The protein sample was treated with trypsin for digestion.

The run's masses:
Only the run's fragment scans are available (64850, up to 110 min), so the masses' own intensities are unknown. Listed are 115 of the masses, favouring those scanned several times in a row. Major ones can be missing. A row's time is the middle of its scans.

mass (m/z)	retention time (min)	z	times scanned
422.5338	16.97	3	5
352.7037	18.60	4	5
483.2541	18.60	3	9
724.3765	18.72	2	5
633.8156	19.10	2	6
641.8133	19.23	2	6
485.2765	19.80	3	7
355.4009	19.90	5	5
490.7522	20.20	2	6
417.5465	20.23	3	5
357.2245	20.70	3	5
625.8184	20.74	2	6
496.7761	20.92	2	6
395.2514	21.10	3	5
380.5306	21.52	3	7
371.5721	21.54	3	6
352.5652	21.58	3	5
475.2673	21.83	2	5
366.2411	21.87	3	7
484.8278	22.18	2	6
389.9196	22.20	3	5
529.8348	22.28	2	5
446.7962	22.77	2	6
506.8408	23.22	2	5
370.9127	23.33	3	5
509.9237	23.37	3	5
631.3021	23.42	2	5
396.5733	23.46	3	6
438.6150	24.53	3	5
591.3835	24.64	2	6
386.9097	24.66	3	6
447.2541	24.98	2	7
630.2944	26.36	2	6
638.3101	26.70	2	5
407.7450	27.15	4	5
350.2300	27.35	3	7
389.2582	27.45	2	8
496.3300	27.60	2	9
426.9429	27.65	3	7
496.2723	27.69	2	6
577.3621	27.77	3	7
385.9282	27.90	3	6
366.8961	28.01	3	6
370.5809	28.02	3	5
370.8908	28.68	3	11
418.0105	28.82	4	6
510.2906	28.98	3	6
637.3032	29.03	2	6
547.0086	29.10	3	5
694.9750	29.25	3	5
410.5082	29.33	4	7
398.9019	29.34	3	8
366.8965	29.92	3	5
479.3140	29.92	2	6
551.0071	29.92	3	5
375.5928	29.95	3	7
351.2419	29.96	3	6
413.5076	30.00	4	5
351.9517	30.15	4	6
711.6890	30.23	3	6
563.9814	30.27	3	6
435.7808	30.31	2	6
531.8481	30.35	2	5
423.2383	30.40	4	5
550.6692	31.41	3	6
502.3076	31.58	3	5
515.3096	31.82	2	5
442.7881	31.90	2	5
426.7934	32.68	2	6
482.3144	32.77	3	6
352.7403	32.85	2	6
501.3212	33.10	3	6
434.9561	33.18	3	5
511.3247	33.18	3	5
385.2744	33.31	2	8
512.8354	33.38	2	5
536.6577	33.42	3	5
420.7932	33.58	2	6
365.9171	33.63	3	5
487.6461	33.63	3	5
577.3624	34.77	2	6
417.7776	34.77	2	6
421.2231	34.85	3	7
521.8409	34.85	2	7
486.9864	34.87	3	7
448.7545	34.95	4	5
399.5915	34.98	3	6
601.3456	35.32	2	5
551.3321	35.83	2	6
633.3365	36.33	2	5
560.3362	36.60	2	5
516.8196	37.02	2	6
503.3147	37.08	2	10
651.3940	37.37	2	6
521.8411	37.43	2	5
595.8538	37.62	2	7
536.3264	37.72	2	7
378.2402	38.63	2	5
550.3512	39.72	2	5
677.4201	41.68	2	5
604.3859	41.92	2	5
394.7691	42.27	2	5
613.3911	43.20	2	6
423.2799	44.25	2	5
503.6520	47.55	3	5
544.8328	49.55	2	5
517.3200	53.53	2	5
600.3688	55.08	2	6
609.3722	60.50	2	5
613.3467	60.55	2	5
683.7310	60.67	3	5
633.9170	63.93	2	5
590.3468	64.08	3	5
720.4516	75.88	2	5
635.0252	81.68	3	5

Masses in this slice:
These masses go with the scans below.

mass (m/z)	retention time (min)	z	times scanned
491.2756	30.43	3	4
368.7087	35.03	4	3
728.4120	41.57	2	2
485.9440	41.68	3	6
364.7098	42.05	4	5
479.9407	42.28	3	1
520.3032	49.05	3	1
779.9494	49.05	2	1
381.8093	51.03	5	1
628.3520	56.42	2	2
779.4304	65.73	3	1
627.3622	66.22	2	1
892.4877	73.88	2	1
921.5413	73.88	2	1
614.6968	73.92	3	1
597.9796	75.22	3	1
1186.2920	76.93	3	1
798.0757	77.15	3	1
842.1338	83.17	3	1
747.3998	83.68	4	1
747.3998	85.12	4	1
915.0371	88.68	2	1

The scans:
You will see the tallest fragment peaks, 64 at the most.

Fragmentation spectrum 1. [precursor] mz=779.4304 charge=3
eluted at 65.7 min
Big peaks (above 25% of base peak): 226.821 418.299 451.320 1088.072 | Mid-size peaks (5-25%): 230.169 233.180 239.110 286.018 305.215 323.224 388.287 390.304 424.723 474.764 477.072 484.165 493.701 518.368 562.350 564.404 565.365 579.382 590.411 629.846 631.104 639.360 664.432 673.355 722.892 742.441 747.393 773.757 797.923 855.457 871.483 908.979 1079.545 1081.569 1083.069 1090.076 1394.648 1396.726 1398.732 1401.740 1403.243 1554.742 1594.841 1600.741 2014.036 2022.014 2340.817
Plausible peptides:
  (tmtpro)-LARFEELNSTEYQK(tmtpro), 99%
Matched peaks: cleaved tag 305.215, b3 2+ 323.224, a1 390.304, b1 418.299, y1 451.320, y2-NH3 562.350, y2 579.382, b8 2+ 639.360, y3 742.441, p-NH3 3+ 773.757, b11 2+ 797.923, y4 871.483, b11 1594.841

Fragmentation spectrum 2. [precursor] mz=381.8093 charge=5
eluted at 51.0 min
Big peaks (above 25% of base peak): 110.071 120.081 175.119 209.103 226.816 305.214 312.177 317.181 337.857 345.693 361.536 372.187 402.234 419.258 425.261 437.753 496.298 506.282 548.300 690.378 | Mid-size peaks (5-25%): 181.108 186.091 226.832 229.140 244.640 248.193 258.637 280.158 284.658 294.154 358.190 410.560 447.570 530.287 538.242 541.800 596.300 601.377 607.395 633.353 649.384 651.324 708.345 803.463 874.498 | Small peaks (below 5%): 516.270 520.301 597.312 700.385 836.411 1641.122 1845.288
Plausible peptides:
  (tmtpro)-NEQFAHALGHALHR, 99%
Matched peaks: immonium H 110.071, immonium F 120.081, y1 175.119, internal AH-CO 181.108, internal AH 209.103, cleaved tag 305.214, y2 312.177, y5 2+ 317.181, y9 3+ 337.857, y6 2+ 345.693, y10 3+ 361.536, y7 2+ 402.234, y11 3+ 410.560, b1 419.258, y3 425.261, y8 2+ 437.753, y4 496.298, y9 2+ 506.282, a2 520.301, b2-H2O 530.287, y10 2+ 541.800, b2 548.300, y5 633.353, y6 690.378, y7 803.463, y8 874.498

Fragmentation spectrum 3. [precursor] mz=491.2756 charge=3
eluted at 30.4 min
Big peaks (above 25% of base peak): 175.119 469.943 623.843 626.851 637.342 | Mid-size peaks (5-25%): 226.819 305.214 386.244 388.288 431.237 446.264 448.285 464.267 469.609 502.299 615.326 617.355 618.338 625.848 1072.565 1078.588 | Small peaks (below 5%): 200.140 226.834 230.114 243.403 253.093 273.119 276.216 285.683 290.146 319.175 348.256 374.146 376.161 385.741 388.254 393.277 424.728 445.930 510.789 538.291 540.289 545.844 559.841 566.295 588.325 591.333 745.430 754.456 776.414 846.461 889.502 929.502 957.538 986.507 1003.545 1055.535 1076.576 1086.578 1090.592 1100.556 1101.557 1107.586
Plausible peptides:
  (tmtpro)-M(ox)NIRPLHDR, 99%
Matched peaks: y1 175.119, y2-NH3 273.119, y2 290.146, cleaved tag 305.214, y5 2+ 319.175, p-CH4SO 3+ 469.943, y8 2+ 510.789, y4 540.289, b2 566.295, y5 637.342, y6-NH3 776.414, y7-NH3 889.502, y8-NH3 1003.545

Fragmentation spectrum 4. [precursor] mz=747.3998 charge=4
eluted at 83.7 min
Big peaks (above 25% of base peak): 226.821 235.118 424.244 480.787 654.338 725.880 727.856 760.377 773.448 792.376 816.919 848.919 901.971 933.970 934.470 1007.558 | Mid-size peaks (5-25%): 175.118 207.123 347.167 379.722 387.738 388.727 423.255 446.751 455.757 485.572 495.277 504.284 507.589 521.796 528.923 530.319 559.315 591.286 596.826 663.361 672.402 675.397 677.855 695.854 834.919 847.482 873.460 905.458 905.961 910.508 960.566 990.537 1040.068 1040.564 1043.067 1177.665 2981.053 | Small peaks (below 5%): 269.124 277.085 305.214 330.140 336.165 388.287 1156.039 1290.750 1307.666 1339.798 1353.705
Plausible peptides:
  (tmtpro)-ERPGVMFADM(ox)ELIGIPHTIVLGDR, 98%
Matched peaks: y1 175.118, internal PH-CO 207.123, internal PH 235.118, internal M(ox)E 277.085, cleaved tag 305.214, y3-NH3 330.140, internal PHT 336.165, y3 347.167, y8-H2O 2+ 446.751, y8 2+ 455.757, y9-H2O 2+ 495.277, y9 2+ 504.284, y5 559.315, b8 2+ 596.826, b9 2+ 654.338, y6 672.402, b10 2+ 727.856, y7 773.448, b11 2+ 792.376, b12 2+ 848.919, b13 2+ 905.458, b13 2+ M+1 905.961, y8 910.508, b14 2+ 933.970, b14 2+ M+1 934.470, y9-NH3 990.537, y9 1007.558, y11 1177.665, y12 1290.750, b9 1307.666

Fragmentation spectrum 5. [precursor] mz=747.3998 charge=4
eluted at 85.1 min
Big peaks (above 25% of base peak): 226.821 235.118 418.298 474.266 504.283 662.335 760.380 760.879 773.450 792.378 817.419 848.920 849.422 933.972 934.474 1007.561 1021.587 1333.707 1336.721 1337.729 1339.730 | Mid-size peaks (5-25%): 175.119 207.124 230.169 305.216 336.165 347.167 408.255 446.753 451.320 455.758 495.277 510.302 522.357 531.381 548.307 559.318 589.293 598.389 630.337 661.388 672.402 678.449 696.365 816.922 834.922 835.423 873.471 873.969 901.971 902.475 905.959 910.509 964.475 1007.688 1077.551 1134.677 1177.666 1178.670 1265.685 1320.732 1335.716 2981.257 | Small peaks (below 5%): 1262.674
Same precursor as scan 4. A modification may sit on another residue here, which would move the fragments between the two sites. The peaks in common include scan 4's y5, y6, y7, y8, y8 2+, y9, y9 2+ and y11.
Plausible peptides:
  (tmtpro)-ERPGVM(ox)FADMELIGIPHTIVLGDR, 98%
Matched peaks: y1 175.119, cleaved tag 305.216, internal PHT 336.165, y3 347.167, y8-H2O 2+ 446.753, y8 2+ 455.758, y9-H2O 2+ 495.277, y9 2+ 504.283, y5 559.318, b9 2+ 662.335, y6 672.402, y7 773.450, b11 2+ 792.378, b12 2+ 848.920, b12 2+ M+1 849.422, y8 910.509, b14 2+ 933.972, b14 2+ M+1 934.474, y9 1007.561, y11 1177.666, y11 M+1 1178.670
Another precursor seems to contribute: (tmtpro)-LLFVEDIGER [z=2] - y4 474.266, b2 531.381, y5 589.293, b3 678.449, y8 964.475, b6 1021.587, y9 1077.551, b7 1134.677, b9 1320.732

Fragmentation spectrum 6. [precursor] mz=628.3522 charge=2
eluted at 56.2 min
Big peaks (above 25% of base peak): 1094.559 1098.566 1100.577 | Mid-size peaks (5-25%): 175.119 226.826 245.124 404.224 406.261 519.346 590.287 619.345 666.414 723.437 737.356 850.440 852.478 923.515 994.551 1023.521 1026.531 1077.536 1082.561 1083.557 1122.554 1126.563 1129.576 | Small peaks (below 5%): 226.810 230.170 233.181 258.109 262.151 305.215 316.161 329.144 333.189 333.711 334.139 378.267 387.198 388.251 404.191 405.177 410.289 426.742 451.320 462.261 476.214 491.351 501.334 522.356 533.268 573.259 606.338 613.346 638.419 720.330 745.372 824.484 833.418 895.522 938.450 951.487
Plausible peptides:
  (tmtpro)-TIFGEAASR, 99%
Matched peaks: y1 175.119, y2-NH3 245.124, internal GEA 258.109, y2 262.151, cleaved tag 305.215, y3-NH3 316.161, internal GEAA 329.144, y3 333.189, internal FGE 334.139, a1 378.267, y4-NH3 387.198, y4 404.224, internal FGEA 405.177, b1 406.261, a2 491.351, b2-H2O 501.334, b2 519.346, y5 533.268, y6-NH3 573.259, y6 590.287, p-H2O 2+ 619.345, a3 638.419, b3 666.414, y7-NH3 720.330, b4 723.437, y7 737.356, a5 824.484, y8-NH3 833.418, y8 850.440, b5 852.478, a6 895.522, b6 923.515, b7 994.551

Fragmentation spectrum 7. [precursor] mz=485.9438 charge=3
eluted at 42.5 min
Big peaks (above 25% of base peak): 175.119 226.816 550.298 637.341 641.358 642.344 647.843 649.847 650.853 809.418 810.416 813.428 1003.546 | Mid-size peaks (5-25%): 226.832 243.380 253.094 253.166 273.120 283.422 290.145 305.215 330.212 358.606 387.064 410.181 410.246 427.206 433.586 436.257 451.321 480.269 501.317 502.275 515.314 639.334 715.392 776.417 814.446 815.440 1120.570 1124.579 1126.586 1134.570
Relative to scan 3, this peptide measures about 16.00 Da lighter. The peaks in common include scan 3's y1, y2 and y5. Moved by the same mass: that scan's b2 to 550.298.
Plausible peptides:
  (tmtpro)-MNIRPLHDR, 99%
Matched peaks: y1 175.119, y2-NH3 273.120, y2 290.145, cleaved tag 305.215, y3-NH3 410.181, b4 2+ 410.246, y3 427.206, b1 436.257, p-NH3 3+ 480.269, y8-NH3 2+ 502.275, b6 2+ 515.314, b2 550.298, y5 637.341, b8 2+ 641.358, y6-NH3 776.417, y8-NH3 1003.546

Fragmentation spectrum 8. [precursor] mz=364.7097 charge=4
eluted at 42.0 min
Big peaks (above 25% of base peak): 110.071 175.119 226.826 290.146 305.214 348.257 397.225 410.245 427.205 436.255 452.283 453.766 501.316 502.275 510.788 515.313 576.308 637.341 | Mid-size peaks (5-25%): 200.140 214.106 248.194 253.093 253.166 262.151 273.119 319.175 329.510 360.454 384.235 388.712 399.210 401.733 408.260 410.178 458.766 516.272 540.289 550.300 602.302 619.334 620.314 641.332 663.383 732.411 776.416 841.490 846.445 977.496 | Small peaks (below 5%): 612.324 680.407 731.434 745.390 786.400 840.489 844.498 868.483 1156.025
The same neutral mass as scan 7, at another charge and at about the same time. The peaks in common include scan 7's b1, b2, b4 2+, b6 2+, y1, y2, y3 and y5.
Plausible peptides:
  (tmtpro)-MNIRPLHDR, 99%
Matched peaks: immonium H 110.071, y1 175.119, y3 2+ 214.106, internal HD 253.093, y2-NH3 273.119, y2 290.146, cleaved tag 305.214, y5 2+ 319.175, p-NH3 4+ 360.454, internal NIR 384.235, y6-NH3 2+ 388.712, y6 2+ 397.225, b4-NH3 2+ 401.733, a1 408.260, y3-NH3 410.178, b4 2+ 410.245, y3 427.205, b1 436.255, y7 2+ 453.766, y8-NH3 2+ 502.275, y8 2+ 510.788, b6 2+ 515.313, y4 540.289, b2 550.300, y5-H2O 619.334, y5-NH3 620.314, y5 637.341, b3 663.383, y6-NH3 776.416

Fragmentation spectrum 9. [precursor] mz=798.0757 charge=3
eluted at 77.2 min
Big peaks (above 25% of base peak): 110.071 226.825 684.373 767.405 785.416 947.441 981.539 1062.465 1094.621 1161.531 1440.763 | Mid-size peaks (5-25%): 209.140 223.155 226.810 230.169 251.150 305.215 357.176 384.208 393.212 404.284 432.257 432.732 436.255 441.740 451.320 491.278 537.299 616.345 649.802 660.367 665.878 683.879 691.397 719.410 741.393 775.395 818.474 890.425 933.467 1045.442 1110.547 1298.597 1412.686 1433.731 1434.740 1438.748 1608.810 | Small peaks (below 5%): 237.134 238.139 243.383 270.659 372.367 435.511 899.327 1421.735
Plausible peptides:
  (tmtpro)-MTFTPVLHVN(deam)GDDVESAVR, 99%
Matched peaks: immonium H 110.071, internal HV-CO 209.140, internal LH-CO 223.155, internal HV 237.134, internal LH 251.150, cleaved tag 305.215, y4 432.257, b1 436.255, b2 537.299, b8 2+ 616.345, y12 2+ 649.802, y6 660.367, b9 2+ 665.878, b3 684.373, b4-H2O 767.405, y7 775.395, b4 785.416, y8 890.425, y9 947.441, b6 981.539, y10-NH3 1045.442, y10 1062.465, b7 1094.621, y11 1161.531, y12 1298.597

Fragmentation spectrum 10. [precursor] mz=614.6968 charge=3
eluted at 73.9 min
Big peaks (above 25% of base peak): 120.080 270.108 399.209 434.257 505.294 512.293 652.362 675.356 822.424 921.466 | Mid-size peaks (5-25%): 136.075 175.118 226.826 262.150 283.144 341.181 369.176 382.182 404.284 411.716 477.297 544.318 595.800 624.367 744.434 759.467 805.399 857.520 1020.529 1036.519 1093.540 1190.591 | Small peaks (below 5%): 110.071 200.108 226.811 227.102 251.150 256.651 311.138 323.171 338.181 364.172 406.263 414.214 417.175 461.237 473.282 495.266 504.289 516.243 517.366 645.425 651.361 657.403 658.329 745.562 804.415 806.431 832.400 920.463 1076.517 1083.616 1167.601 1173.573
Plausible peptides:
  (tmtpro)-VIQNPELSLAGGAIR, 90%
Matched peaks: y1 175.118, b1 404.284, y5 473.282, b2 517.366, y6 544.318, b3 645.425, y7 657.403, y8 744.434, b4 759.467, y9 857.520, y11 1083.616
Another precursor seems to contribute: (tmtpro)-EAFPGDVFYLHSR [z=3] - y2 262.150, y3 399.209, b2 505.294, y4 512.293, b3 652.362, y5 675.356, b5 806.431, y6 822.424, b6 921.466, b7 1020.529, y8 1036.519, y9 1093.540, b8 1167.601, y10 1190.591

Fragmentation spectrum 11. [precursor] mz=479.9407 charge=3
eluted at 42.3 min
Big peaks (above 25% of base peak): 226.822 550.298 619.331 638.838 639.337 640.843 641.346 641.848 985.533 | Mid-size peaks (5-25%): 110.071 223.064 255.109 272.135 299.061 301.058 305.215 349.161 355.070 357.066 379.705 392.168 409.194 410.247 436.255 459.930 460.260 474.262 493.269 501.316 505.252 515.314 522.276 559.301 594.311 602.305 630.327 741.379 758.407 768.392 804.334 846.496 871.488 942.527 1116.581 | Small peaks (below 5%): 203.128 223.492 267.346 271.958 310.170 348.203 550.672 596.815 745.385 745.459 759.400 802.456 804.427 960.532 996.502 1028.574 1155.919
Against scan 7, this peptide measures about 18.01 Da lighter. Recurring here: scan 7's b1, b2, b4 2+ and b6 2+. Moved by the same mass: scan 7's y2 to 272.135, y3 to 409.194, y5 to 619.331.
Plausible peptides:
  (tmtpro)-MNIRPLHD(-h2o)R, 80%
Matched peaks: immonium H 110.071, y2-NH3 255.109, y2 272.135, cleaved tag 305.215, y5 2+ 310.170, internal PLH 348.203, y6-NH3 2+ 379.705, y3-NH3 392.168, y3 409.194, b4 2+ 410.247, b1 436.255, p-NH3 3+ 474.262, y8-NH3 2+ 493.269, y4-NH3 505.252, b6 2+ 515.314, y4 522.276, b2 550.298, y5-NH3 602.305, y5 619.331, y6-NH3 758.407, b4-NH3 802.456, y7-NH3 871.488, y8-NH3 985.533

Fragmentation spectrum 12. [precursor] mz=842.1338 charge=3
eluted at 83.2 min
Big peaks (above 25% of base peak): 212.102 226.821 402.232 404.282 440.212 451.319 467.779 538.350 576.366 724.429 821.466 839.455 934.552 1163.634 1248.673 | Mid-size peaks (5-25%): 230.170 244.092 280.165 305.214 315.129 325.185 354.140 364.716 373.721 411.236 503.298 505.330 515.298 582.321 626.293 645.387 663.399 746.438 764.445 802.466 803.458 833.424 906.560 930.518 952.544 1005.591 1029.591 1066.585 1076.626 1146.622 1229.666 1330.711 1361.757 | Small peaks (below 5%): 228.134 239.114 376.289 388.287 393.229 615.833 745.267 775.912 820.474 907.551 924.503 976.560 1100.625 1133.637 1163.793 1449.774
Plausible peptides:
  (tmtpro)-VTASTGLAAGDIPNLDWSK(tmtpro), 99%
Matched peaks: internal PN 212.102, internal NL 228.134, internal AGD 244.092, cleaved tag 305.214, internal AAGD 315.129, internal IPN 325.185, a1 376.289, b1 404.282, internal DIPN 440.212, y1 451.319, b2 505.330, y2 538.350, b3 576.366, y7 2+ 582.321, internal PNLDW 626.293, b4-H2O 645.387, b4 663.399, y3 724.429, b5-H2O 746.438, b5 764.445, b6-H2O 803.458, b6 821.466, y4 839.455, a7 906.560, b7 934.552, y5 952.544, b8 1005.591, y6 1066.585, b9 1076.626, b10 1133.637, y7 1163.634, b11 1248.673, b12 1361.757

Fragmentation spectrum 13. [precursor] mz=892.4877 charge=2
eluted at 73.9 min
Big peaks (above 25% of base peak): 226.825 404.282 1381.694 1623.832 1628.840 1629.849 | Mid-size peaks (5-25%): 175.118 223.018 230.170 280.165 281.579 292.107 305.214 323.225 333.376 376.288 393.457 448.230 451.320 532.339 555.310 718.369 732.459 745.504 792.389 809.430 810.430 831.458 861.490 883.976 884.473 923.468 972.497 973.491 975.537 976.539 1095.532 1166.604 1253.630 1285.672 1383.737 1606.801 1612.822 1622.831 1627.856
Plausible peptides:
  (tmtpro)-VQSLENPNLFYR, 99%
Matched peaks: y1 175.118, cleaved tag 305.214, a1 376.288, b1 404.282, b2 532.339, b4 732.459, y6-NH3 792.389, y6 809.430, b5 861.490, p-NH3 2+ 883.976, p-NH3 2+ M+1 884.473, y7 923.468, b6 975.537

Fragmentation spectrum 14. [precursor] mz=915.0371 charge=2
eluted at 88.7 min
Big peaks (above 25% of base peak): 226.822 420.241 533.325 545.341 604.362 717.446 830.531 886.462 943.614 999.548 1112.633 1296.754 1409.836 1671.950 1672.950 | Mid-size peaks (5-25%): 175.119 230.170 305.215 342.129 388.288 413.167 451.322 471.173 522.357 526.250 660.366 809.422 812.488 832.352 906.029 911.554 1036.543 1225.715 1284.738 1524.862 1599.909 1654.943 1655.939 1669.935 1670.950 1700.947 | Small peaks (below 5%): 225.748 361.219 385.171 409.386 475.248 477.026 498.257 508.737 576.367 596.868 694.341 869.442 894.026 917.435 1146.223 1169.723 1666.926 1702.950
Plausible peptides:
  (tmtpro)-DLALLLPEDAISVR, 99%
Matched peaks: y1 175.119, cleaved tag 305.215, internal PED 342.129, y3 361.219, internal PEDA 413.167, b1 420.241, internal PEDAI 526.250, b2 533.325, y5 545.341, a3 576.367, b3 604.362, y6 660.366, b4 717.446, b5 830.531, y8-NH3 869.442, y8 886.462, p-H2O 2+ 906.029, b6 943.614, y9 999.548, y10 1112.633, y11 1225.715, b9 1284.738, y12 1296.754, y13 1409.836, b13 1654.943, b13 M+1 1655.939

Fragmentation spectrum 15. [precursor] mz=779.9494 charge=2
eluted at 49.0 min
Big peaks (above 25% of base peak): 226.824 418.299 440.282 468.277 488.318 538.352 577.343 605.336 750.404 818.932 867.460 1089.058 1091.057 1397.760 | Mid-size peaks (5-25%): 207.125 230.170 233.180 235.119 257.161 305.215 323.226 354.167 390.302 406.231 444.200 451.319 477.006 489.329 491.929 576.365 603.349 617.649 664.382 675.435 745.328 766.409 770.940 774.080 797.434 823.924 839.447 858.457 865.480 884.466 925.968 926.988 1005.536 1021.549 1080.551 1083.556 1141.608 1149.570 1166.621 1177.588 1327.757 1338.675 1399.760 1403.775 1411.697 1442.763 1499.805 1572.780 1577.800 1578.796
Plausible peptides:
  (tmtpro)-IASVSSGDSK(tmtpro), 90%
Matched peaks: cleaved tag 305.215, a1 390.302, b1 418.299, y1 451.319, y2 538.352, b3 576.365, b4 675.435, p-H2O 2+ 770.940, y5 797.434, y6 884.466, b8 1021.549, y9 1141.608

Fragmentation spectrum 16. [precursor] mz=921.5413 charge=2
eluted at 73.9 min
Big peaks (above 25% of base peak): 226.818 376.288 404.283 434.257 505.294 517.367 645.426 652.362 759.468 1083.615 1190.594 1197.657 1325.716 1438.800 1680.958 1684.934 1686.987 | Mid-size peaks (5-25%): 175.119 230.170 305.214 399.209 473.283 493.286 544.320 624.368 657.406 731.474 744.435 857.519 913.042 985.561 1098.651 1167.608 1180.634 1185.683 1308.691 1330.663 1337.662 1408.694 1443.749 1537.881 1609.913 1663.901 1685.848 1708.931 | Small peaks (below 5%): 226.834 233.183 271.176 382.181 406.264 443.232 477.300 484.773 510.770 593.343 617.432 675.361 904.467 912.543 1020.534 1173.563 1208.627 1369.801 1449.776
The same neutral mass as scan 10, in a different charge state and at about the same time. Recurring here: that scan's b4, y1, y5, y6, y7, y8, y9 and y11.
Plausible peptides:
  (tmtpro)-VIQNPELSLAGGAIR, 99%
Matched peaks: y1 175.119, y2-NH3 271.176, cleaved tag 305.214, a1 376.288, b1 404.283, y5 473.283, b2 517.367, y6 544.320, a3 617.432, b3 645.426, y7 657.406, a4 731.474, y8 744.435, b4 759.468, y9 857.519, p-H2O 2+ 912.543, b6 985.561, y11 1083.615, b7 1098.651, y12-NH3 1180.634, b8 1185.683, y12 1197.657, y13-NH3 1308.691, y13 1325.716, b10 1369.801, y14 1438.800
Another precursor seems to contribute: (tmtpro)-EAFPGDVFYLHSR [z=2] - y3 399.209, b2 505.294, b3 652.362, y5 675.361, b7 1020.534, b8 1167.608, y10 1190.594, b9 1330.663, y11 1337.662, y12 1408.694, b10 1443.749

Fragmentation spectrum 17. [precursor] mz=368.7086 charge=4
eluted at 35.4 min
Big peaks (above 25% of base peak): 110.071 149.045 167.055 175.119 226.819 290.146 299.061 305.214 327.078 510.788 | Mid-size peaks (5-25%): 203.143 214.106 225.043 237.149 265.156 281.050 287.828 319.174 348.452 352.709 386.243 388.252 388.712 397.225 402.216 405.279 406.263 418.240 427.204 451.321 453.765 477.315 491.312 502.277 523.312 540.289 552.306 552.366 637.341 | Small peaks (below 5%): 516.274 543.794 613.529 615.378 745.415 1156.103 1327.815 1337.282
The same neutral mass as scan 3, at another charge, but 5 min later. The peaks in common include scan 3's y1, y2, y4, y5, y5 2+ and y8 2+.
Plausible peptides:
  (tmtpro)-M(ox)NIRPLHDR, 99%
Matched peaks: immonium H 110.071, y1 175.119, y3 2+ 214.106, y2 290.146, cleaved tag 305.214, y5 2+ 319.174, p-CH4SO 4+ 352.709, y6-NH3 2+ 388.712, y6 2+ 397.225, b4 2+ 418.240, y3 427.204, y7 2+ 453.765, y8-NH3 2+ 502.277, y8 2+ 510.788, b6 2+ 523.312, y4 540.289, b3-CH4SO 615.378, y5 637.341

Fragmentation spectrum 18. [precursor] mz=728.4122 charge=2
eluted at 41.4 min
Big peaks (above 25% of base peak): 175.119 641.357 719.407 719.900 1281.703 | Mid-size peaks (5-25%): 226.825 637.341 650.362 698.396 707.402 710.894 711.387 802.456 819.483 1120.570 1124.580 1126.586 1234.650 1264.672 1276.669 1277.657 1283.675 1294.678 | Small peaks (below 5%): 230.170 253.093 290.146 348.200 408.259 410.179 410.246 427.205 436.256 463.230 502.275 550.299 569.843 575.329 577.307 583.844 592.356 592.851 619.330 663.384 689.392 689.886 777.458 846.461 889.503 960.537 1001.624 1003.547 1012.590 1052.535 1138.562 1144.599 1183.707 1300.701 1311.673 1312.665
The same neutral mass as scan 8, in a different charge state. The peaks in common include scan 8's b1, b2, b3, b4 2+, y1, y2, y3 and y5.
Plausible peptides:
  (tmtpro)-MNIRPLHDR, 99%
Matched peaks: y1 175.119, internal HD 253.093, y2 290.146, internal PLH 348.200, a1 408.259, y3-NH3 410.179, b4 2+ 410.246, y3 427.205, b1 436.256, internal PLHD 463.230, y8-NH3 2+ 502.275, b2 550.299, b7-NH3 2+ 575.329, b7 2+ 583.844, y5-H2O 619.330, y5 637.341, b8 2+ 641.357, b3 663.384, p-H2O 2+ 719.407, p-NH3 2+ 719.900, b4-NH3 802.456, b4 819.483, y7-NH3 889.503, y8-NH3 1003.547, b6-NH3 1012.590, b8-NH3 1264.672, b8 1281.703

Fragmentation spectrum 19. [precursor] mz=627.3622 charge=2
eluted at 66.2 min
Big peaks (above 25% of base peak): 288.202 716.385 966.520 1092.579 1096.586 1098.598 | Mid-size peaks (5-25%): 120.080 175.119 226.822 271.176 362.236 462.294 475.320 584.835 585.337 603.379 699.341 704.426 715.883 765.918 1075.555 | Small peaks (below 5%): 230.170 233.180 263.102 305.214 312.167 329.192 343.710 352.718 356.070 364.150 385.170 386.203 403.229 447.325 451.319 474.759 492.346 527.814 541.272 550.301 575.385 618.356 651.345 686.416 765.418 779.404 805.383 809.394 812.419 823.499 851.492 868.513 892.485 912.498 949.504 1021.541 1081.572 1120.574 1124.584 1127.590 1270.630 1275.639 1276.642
Plausible peptides:
  (tmtpro)-GLQTFDLR, 99%
Matched peaks: immonium F 120.080, y1 175.119, internal FD 263.102, y2-NH3 271.176, y2 288.202, cleaved tag 305.214, b1 362.236, internal TFD 364.150, y3-NH3 386.203, y3 403.229, a2 447.325, b2 475.320, y4 550.301, a3 575.385, b3 603.379, p-H2O 2+ 618.356, y5 651.345, b4-H2O 686.416, b4 704.426, y6 779.404, a5 823.499, b5 851.492, y7 892.485, b6 966.520

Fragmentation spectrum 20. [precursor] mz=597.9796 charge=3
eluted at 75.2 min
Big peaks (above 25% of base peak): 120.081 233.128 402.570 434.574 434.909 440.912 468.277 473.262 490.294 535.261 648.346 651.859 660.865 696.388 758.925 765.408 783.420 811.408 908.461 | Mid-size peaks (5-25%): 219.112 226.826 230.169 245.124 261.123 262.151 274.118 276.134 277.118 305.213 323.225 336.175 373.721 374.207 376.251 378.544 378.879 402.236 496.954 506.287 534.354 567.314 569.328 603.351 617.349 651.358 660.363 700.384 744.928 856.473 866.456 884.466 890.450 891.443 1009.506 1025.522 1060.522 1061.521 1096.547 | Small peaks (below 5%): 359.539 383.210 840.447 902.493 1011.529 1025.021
Plausible peptides:
  (tmtpro)-YEVSTPYLSWSR, 99%
Matched peaks: y2-NH3 245.124, y2 262.151, cleaved tag 305.213, internal PYL 374.207, b1 468.277, y4 535.261, a2 569.328, y5 648.346, b3 696.388, b4-H2O 765.408, b4 783.420, y6 811.408, a5 856.473, b5-H2O 866.456, b5 884.466, y7-H2O 890.450, y7-NH3 891.443, y7 908.461, y8 1009.506, y9 1096.547

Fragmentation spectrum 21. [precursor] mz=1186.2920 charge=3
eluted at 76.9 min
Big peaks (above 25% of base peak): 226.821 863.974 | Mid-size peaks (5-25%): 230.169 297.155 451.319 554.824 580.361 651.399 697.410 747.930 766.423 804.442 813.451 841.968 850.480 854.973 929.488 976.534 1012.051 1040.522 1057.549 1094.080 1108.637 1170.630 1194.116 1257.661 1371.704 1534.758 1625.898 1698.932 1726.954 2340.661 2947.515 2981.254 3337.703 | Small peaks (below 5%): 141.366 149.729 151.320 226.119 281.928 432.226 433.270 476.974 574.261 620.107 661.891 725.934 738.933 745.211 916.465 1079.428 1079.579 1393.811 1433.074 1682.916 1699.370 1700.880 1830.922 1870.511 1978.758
Plausible peptides:
  (tmtpro)-GAPRPLPDTLATMTPQAYNSIQYDAEK(tmtpro), 99%
Matched peaks: internal PQ 226.119, internal PQA 297.155, b2 433.270, y1 451.319, b8 2+ 554.824, internal PQAYN 574.261, y2 580.361, y3 651.399, b10 2+ 661.891, b11 2+ 697.410, b12-H2O 2+ 738.933, b12 2+ 747.930, y4 766.423, b13-H2O 2+ 804.442, b13 2+ 813.451, b14-H2O 2+ 854.973, b14 2+ 863.974, y5 929.488, b16 2+ 976.534, b17 2+ 1012.051, y6-NH3 1040.522, y6 1057.549, b8 1108.637, y7 1170.630, b20 2+ 1194.116, y8 1257.661, y9 1371.704, b11 1393.811, y10 1534.758, b13 1625.898, b14 1726.954, y13 1830.922

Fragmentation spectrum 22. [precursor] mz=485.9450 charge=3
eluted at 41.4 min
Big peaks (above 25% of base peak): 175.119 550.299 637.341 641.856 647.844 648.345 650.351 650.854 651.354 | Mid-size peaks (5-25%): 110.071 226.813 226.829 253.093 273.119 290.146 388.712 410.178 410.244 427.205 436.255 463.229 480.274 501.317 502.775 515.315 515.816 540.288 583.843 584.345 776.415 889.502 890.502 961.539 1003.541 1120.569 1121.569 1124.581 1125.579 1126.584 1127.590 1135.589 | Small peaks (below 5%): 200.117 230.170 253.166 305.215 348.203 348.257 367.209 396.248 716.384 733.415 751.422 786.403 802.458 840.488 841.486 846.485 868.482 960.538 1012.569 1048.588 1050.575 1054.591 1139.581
The same neutral mass as scan 18, at another charge and at about the same time. Shared peaks include scan 18's b1, b2, b4 2+, b7 2+, y1, y2, y3 and y5.
Plausible peptides:
  (tmtpro)-MNIRPLHDR, 99%
Matched peaks: immonium H 110.071, y1 175.119, y2-NH3 273.119, y2 290.146, cleaved tag 305.215, internal PLH 348.203, y6-NH3 2+ 388.712, y3-NH3 410.178, b4 2+ 410.244, y3 427.205, b1 436.255, internal PLHD 463.229, b6 2+ 515.315, b6 2+ M+1 515.816, y4 540.288, b2 550.299, b7 2+ 583.843, y5 637.341, y6-NH3 776.415, b4-NH3 802.458, y7-NH3 889.502, y7-NH3 M+1 890.502, y8-NH3 1003.541

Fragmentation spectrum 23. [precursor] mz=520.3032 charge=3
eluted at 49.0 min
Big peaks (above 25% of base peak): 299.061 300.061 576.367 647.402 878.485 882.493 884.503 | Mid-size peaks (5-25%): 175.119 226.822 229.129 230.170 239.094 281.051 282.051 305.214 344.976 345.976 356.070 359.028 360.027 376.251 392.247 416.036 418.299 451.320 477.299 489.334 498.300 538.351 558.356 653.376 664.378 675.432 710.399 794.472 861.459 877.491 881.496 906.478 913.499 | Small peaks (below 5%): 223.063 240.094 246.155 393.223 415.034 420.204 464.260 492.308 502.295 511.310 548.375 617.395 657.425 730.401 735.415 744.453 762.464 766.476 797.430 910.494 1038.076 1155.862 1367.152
The same neutral mass as scan 15, at another charge and at about the same time. Recurring here: that scan's b1, b3, b4, y1, y2 and y5.
Plausible peptides:
  (tmtpro)-IASVSSGDSK(tmtpro), 99%
Matched peaks: cleaved tag 305.214, b1 418.299, y1 451.320, b2 489.334, y2 538.351, a3 548.375, b3-H2O 558.356, b3 576.367, y3 653.376, b4-H2O 657.425, b4 675.432, y4 710.399, b5-H2O 744.453, b5 762.464, y5 797.430
Another precursor seems to contribute: (tmtpro)-ATVAFAR [z=2] - y1 175.119, y2 246.155, y3 393.223, y4 464.260, b2 477.299, b4 647.402, y6 664.378, b5 794.472

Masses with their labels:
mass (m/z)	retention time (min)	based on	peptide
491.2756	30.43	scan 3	(tmtpro)-M(ox)NIRPLHDR
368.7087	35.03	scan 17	(tmtpro)-M(ox)NIRPLHDR
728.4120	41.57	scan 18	(tmtpro)-MNIRPLHDR
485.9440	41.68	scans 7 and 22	(tmtpro)-MNIRPLHDR
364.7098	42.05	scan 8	(tmtpro)-MNIRPLHDR
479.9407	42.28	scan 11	(tmtpro)-MNIRPLHD(-h2o)R (uncertain)
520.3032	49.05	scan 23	(tmtpro)-IASVSSGDSK(tmtpro)
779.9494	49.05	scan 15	(tmtpro)-IASVSSGDSK(tmtpro)
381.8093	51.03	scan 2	(tmtpro)-NEQFAHALGHALHR
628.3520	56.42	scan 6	(tmtpro)-TIFGEAASR
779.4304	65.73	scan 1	(tmtpro)-LARFEELNSTEYQK(tmtpro)
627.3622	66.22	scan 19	(tmtpro)-GLQTFDLR
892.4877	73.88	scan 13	(tmtpro)-VQSLENPNLFYR
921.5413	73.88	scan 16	(tmtpro)-VIQNPELSLAGGAIR
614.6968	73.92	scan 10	(tmtpro)-VIQNPELSLAGGAIR
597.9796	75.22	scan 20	(tmtpro)-YEVSTPYLSWSR
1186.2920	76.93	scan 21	(tmtpro)-GAPRPLPDTLATMTPQAYNSIQYDAEK(tmtpro)
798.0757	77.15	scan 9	(tmtpro)-MTFTPVLHVN(deam)GDDVESAVR
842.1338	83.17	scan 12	(tmtpro)-VTASTGLAAGDIPNLDWSK(tmtpro)
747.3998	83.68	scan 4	(tmtpro)-ERPGVMFADM(ox)ELIGIPHTIVLGDR
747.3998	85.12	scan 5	(tmtpro)-ERPGVM(ox)FADMELIGIPHTIVLGDR
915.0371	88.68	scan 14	(tmtpro)-DLALLLPEDAISVR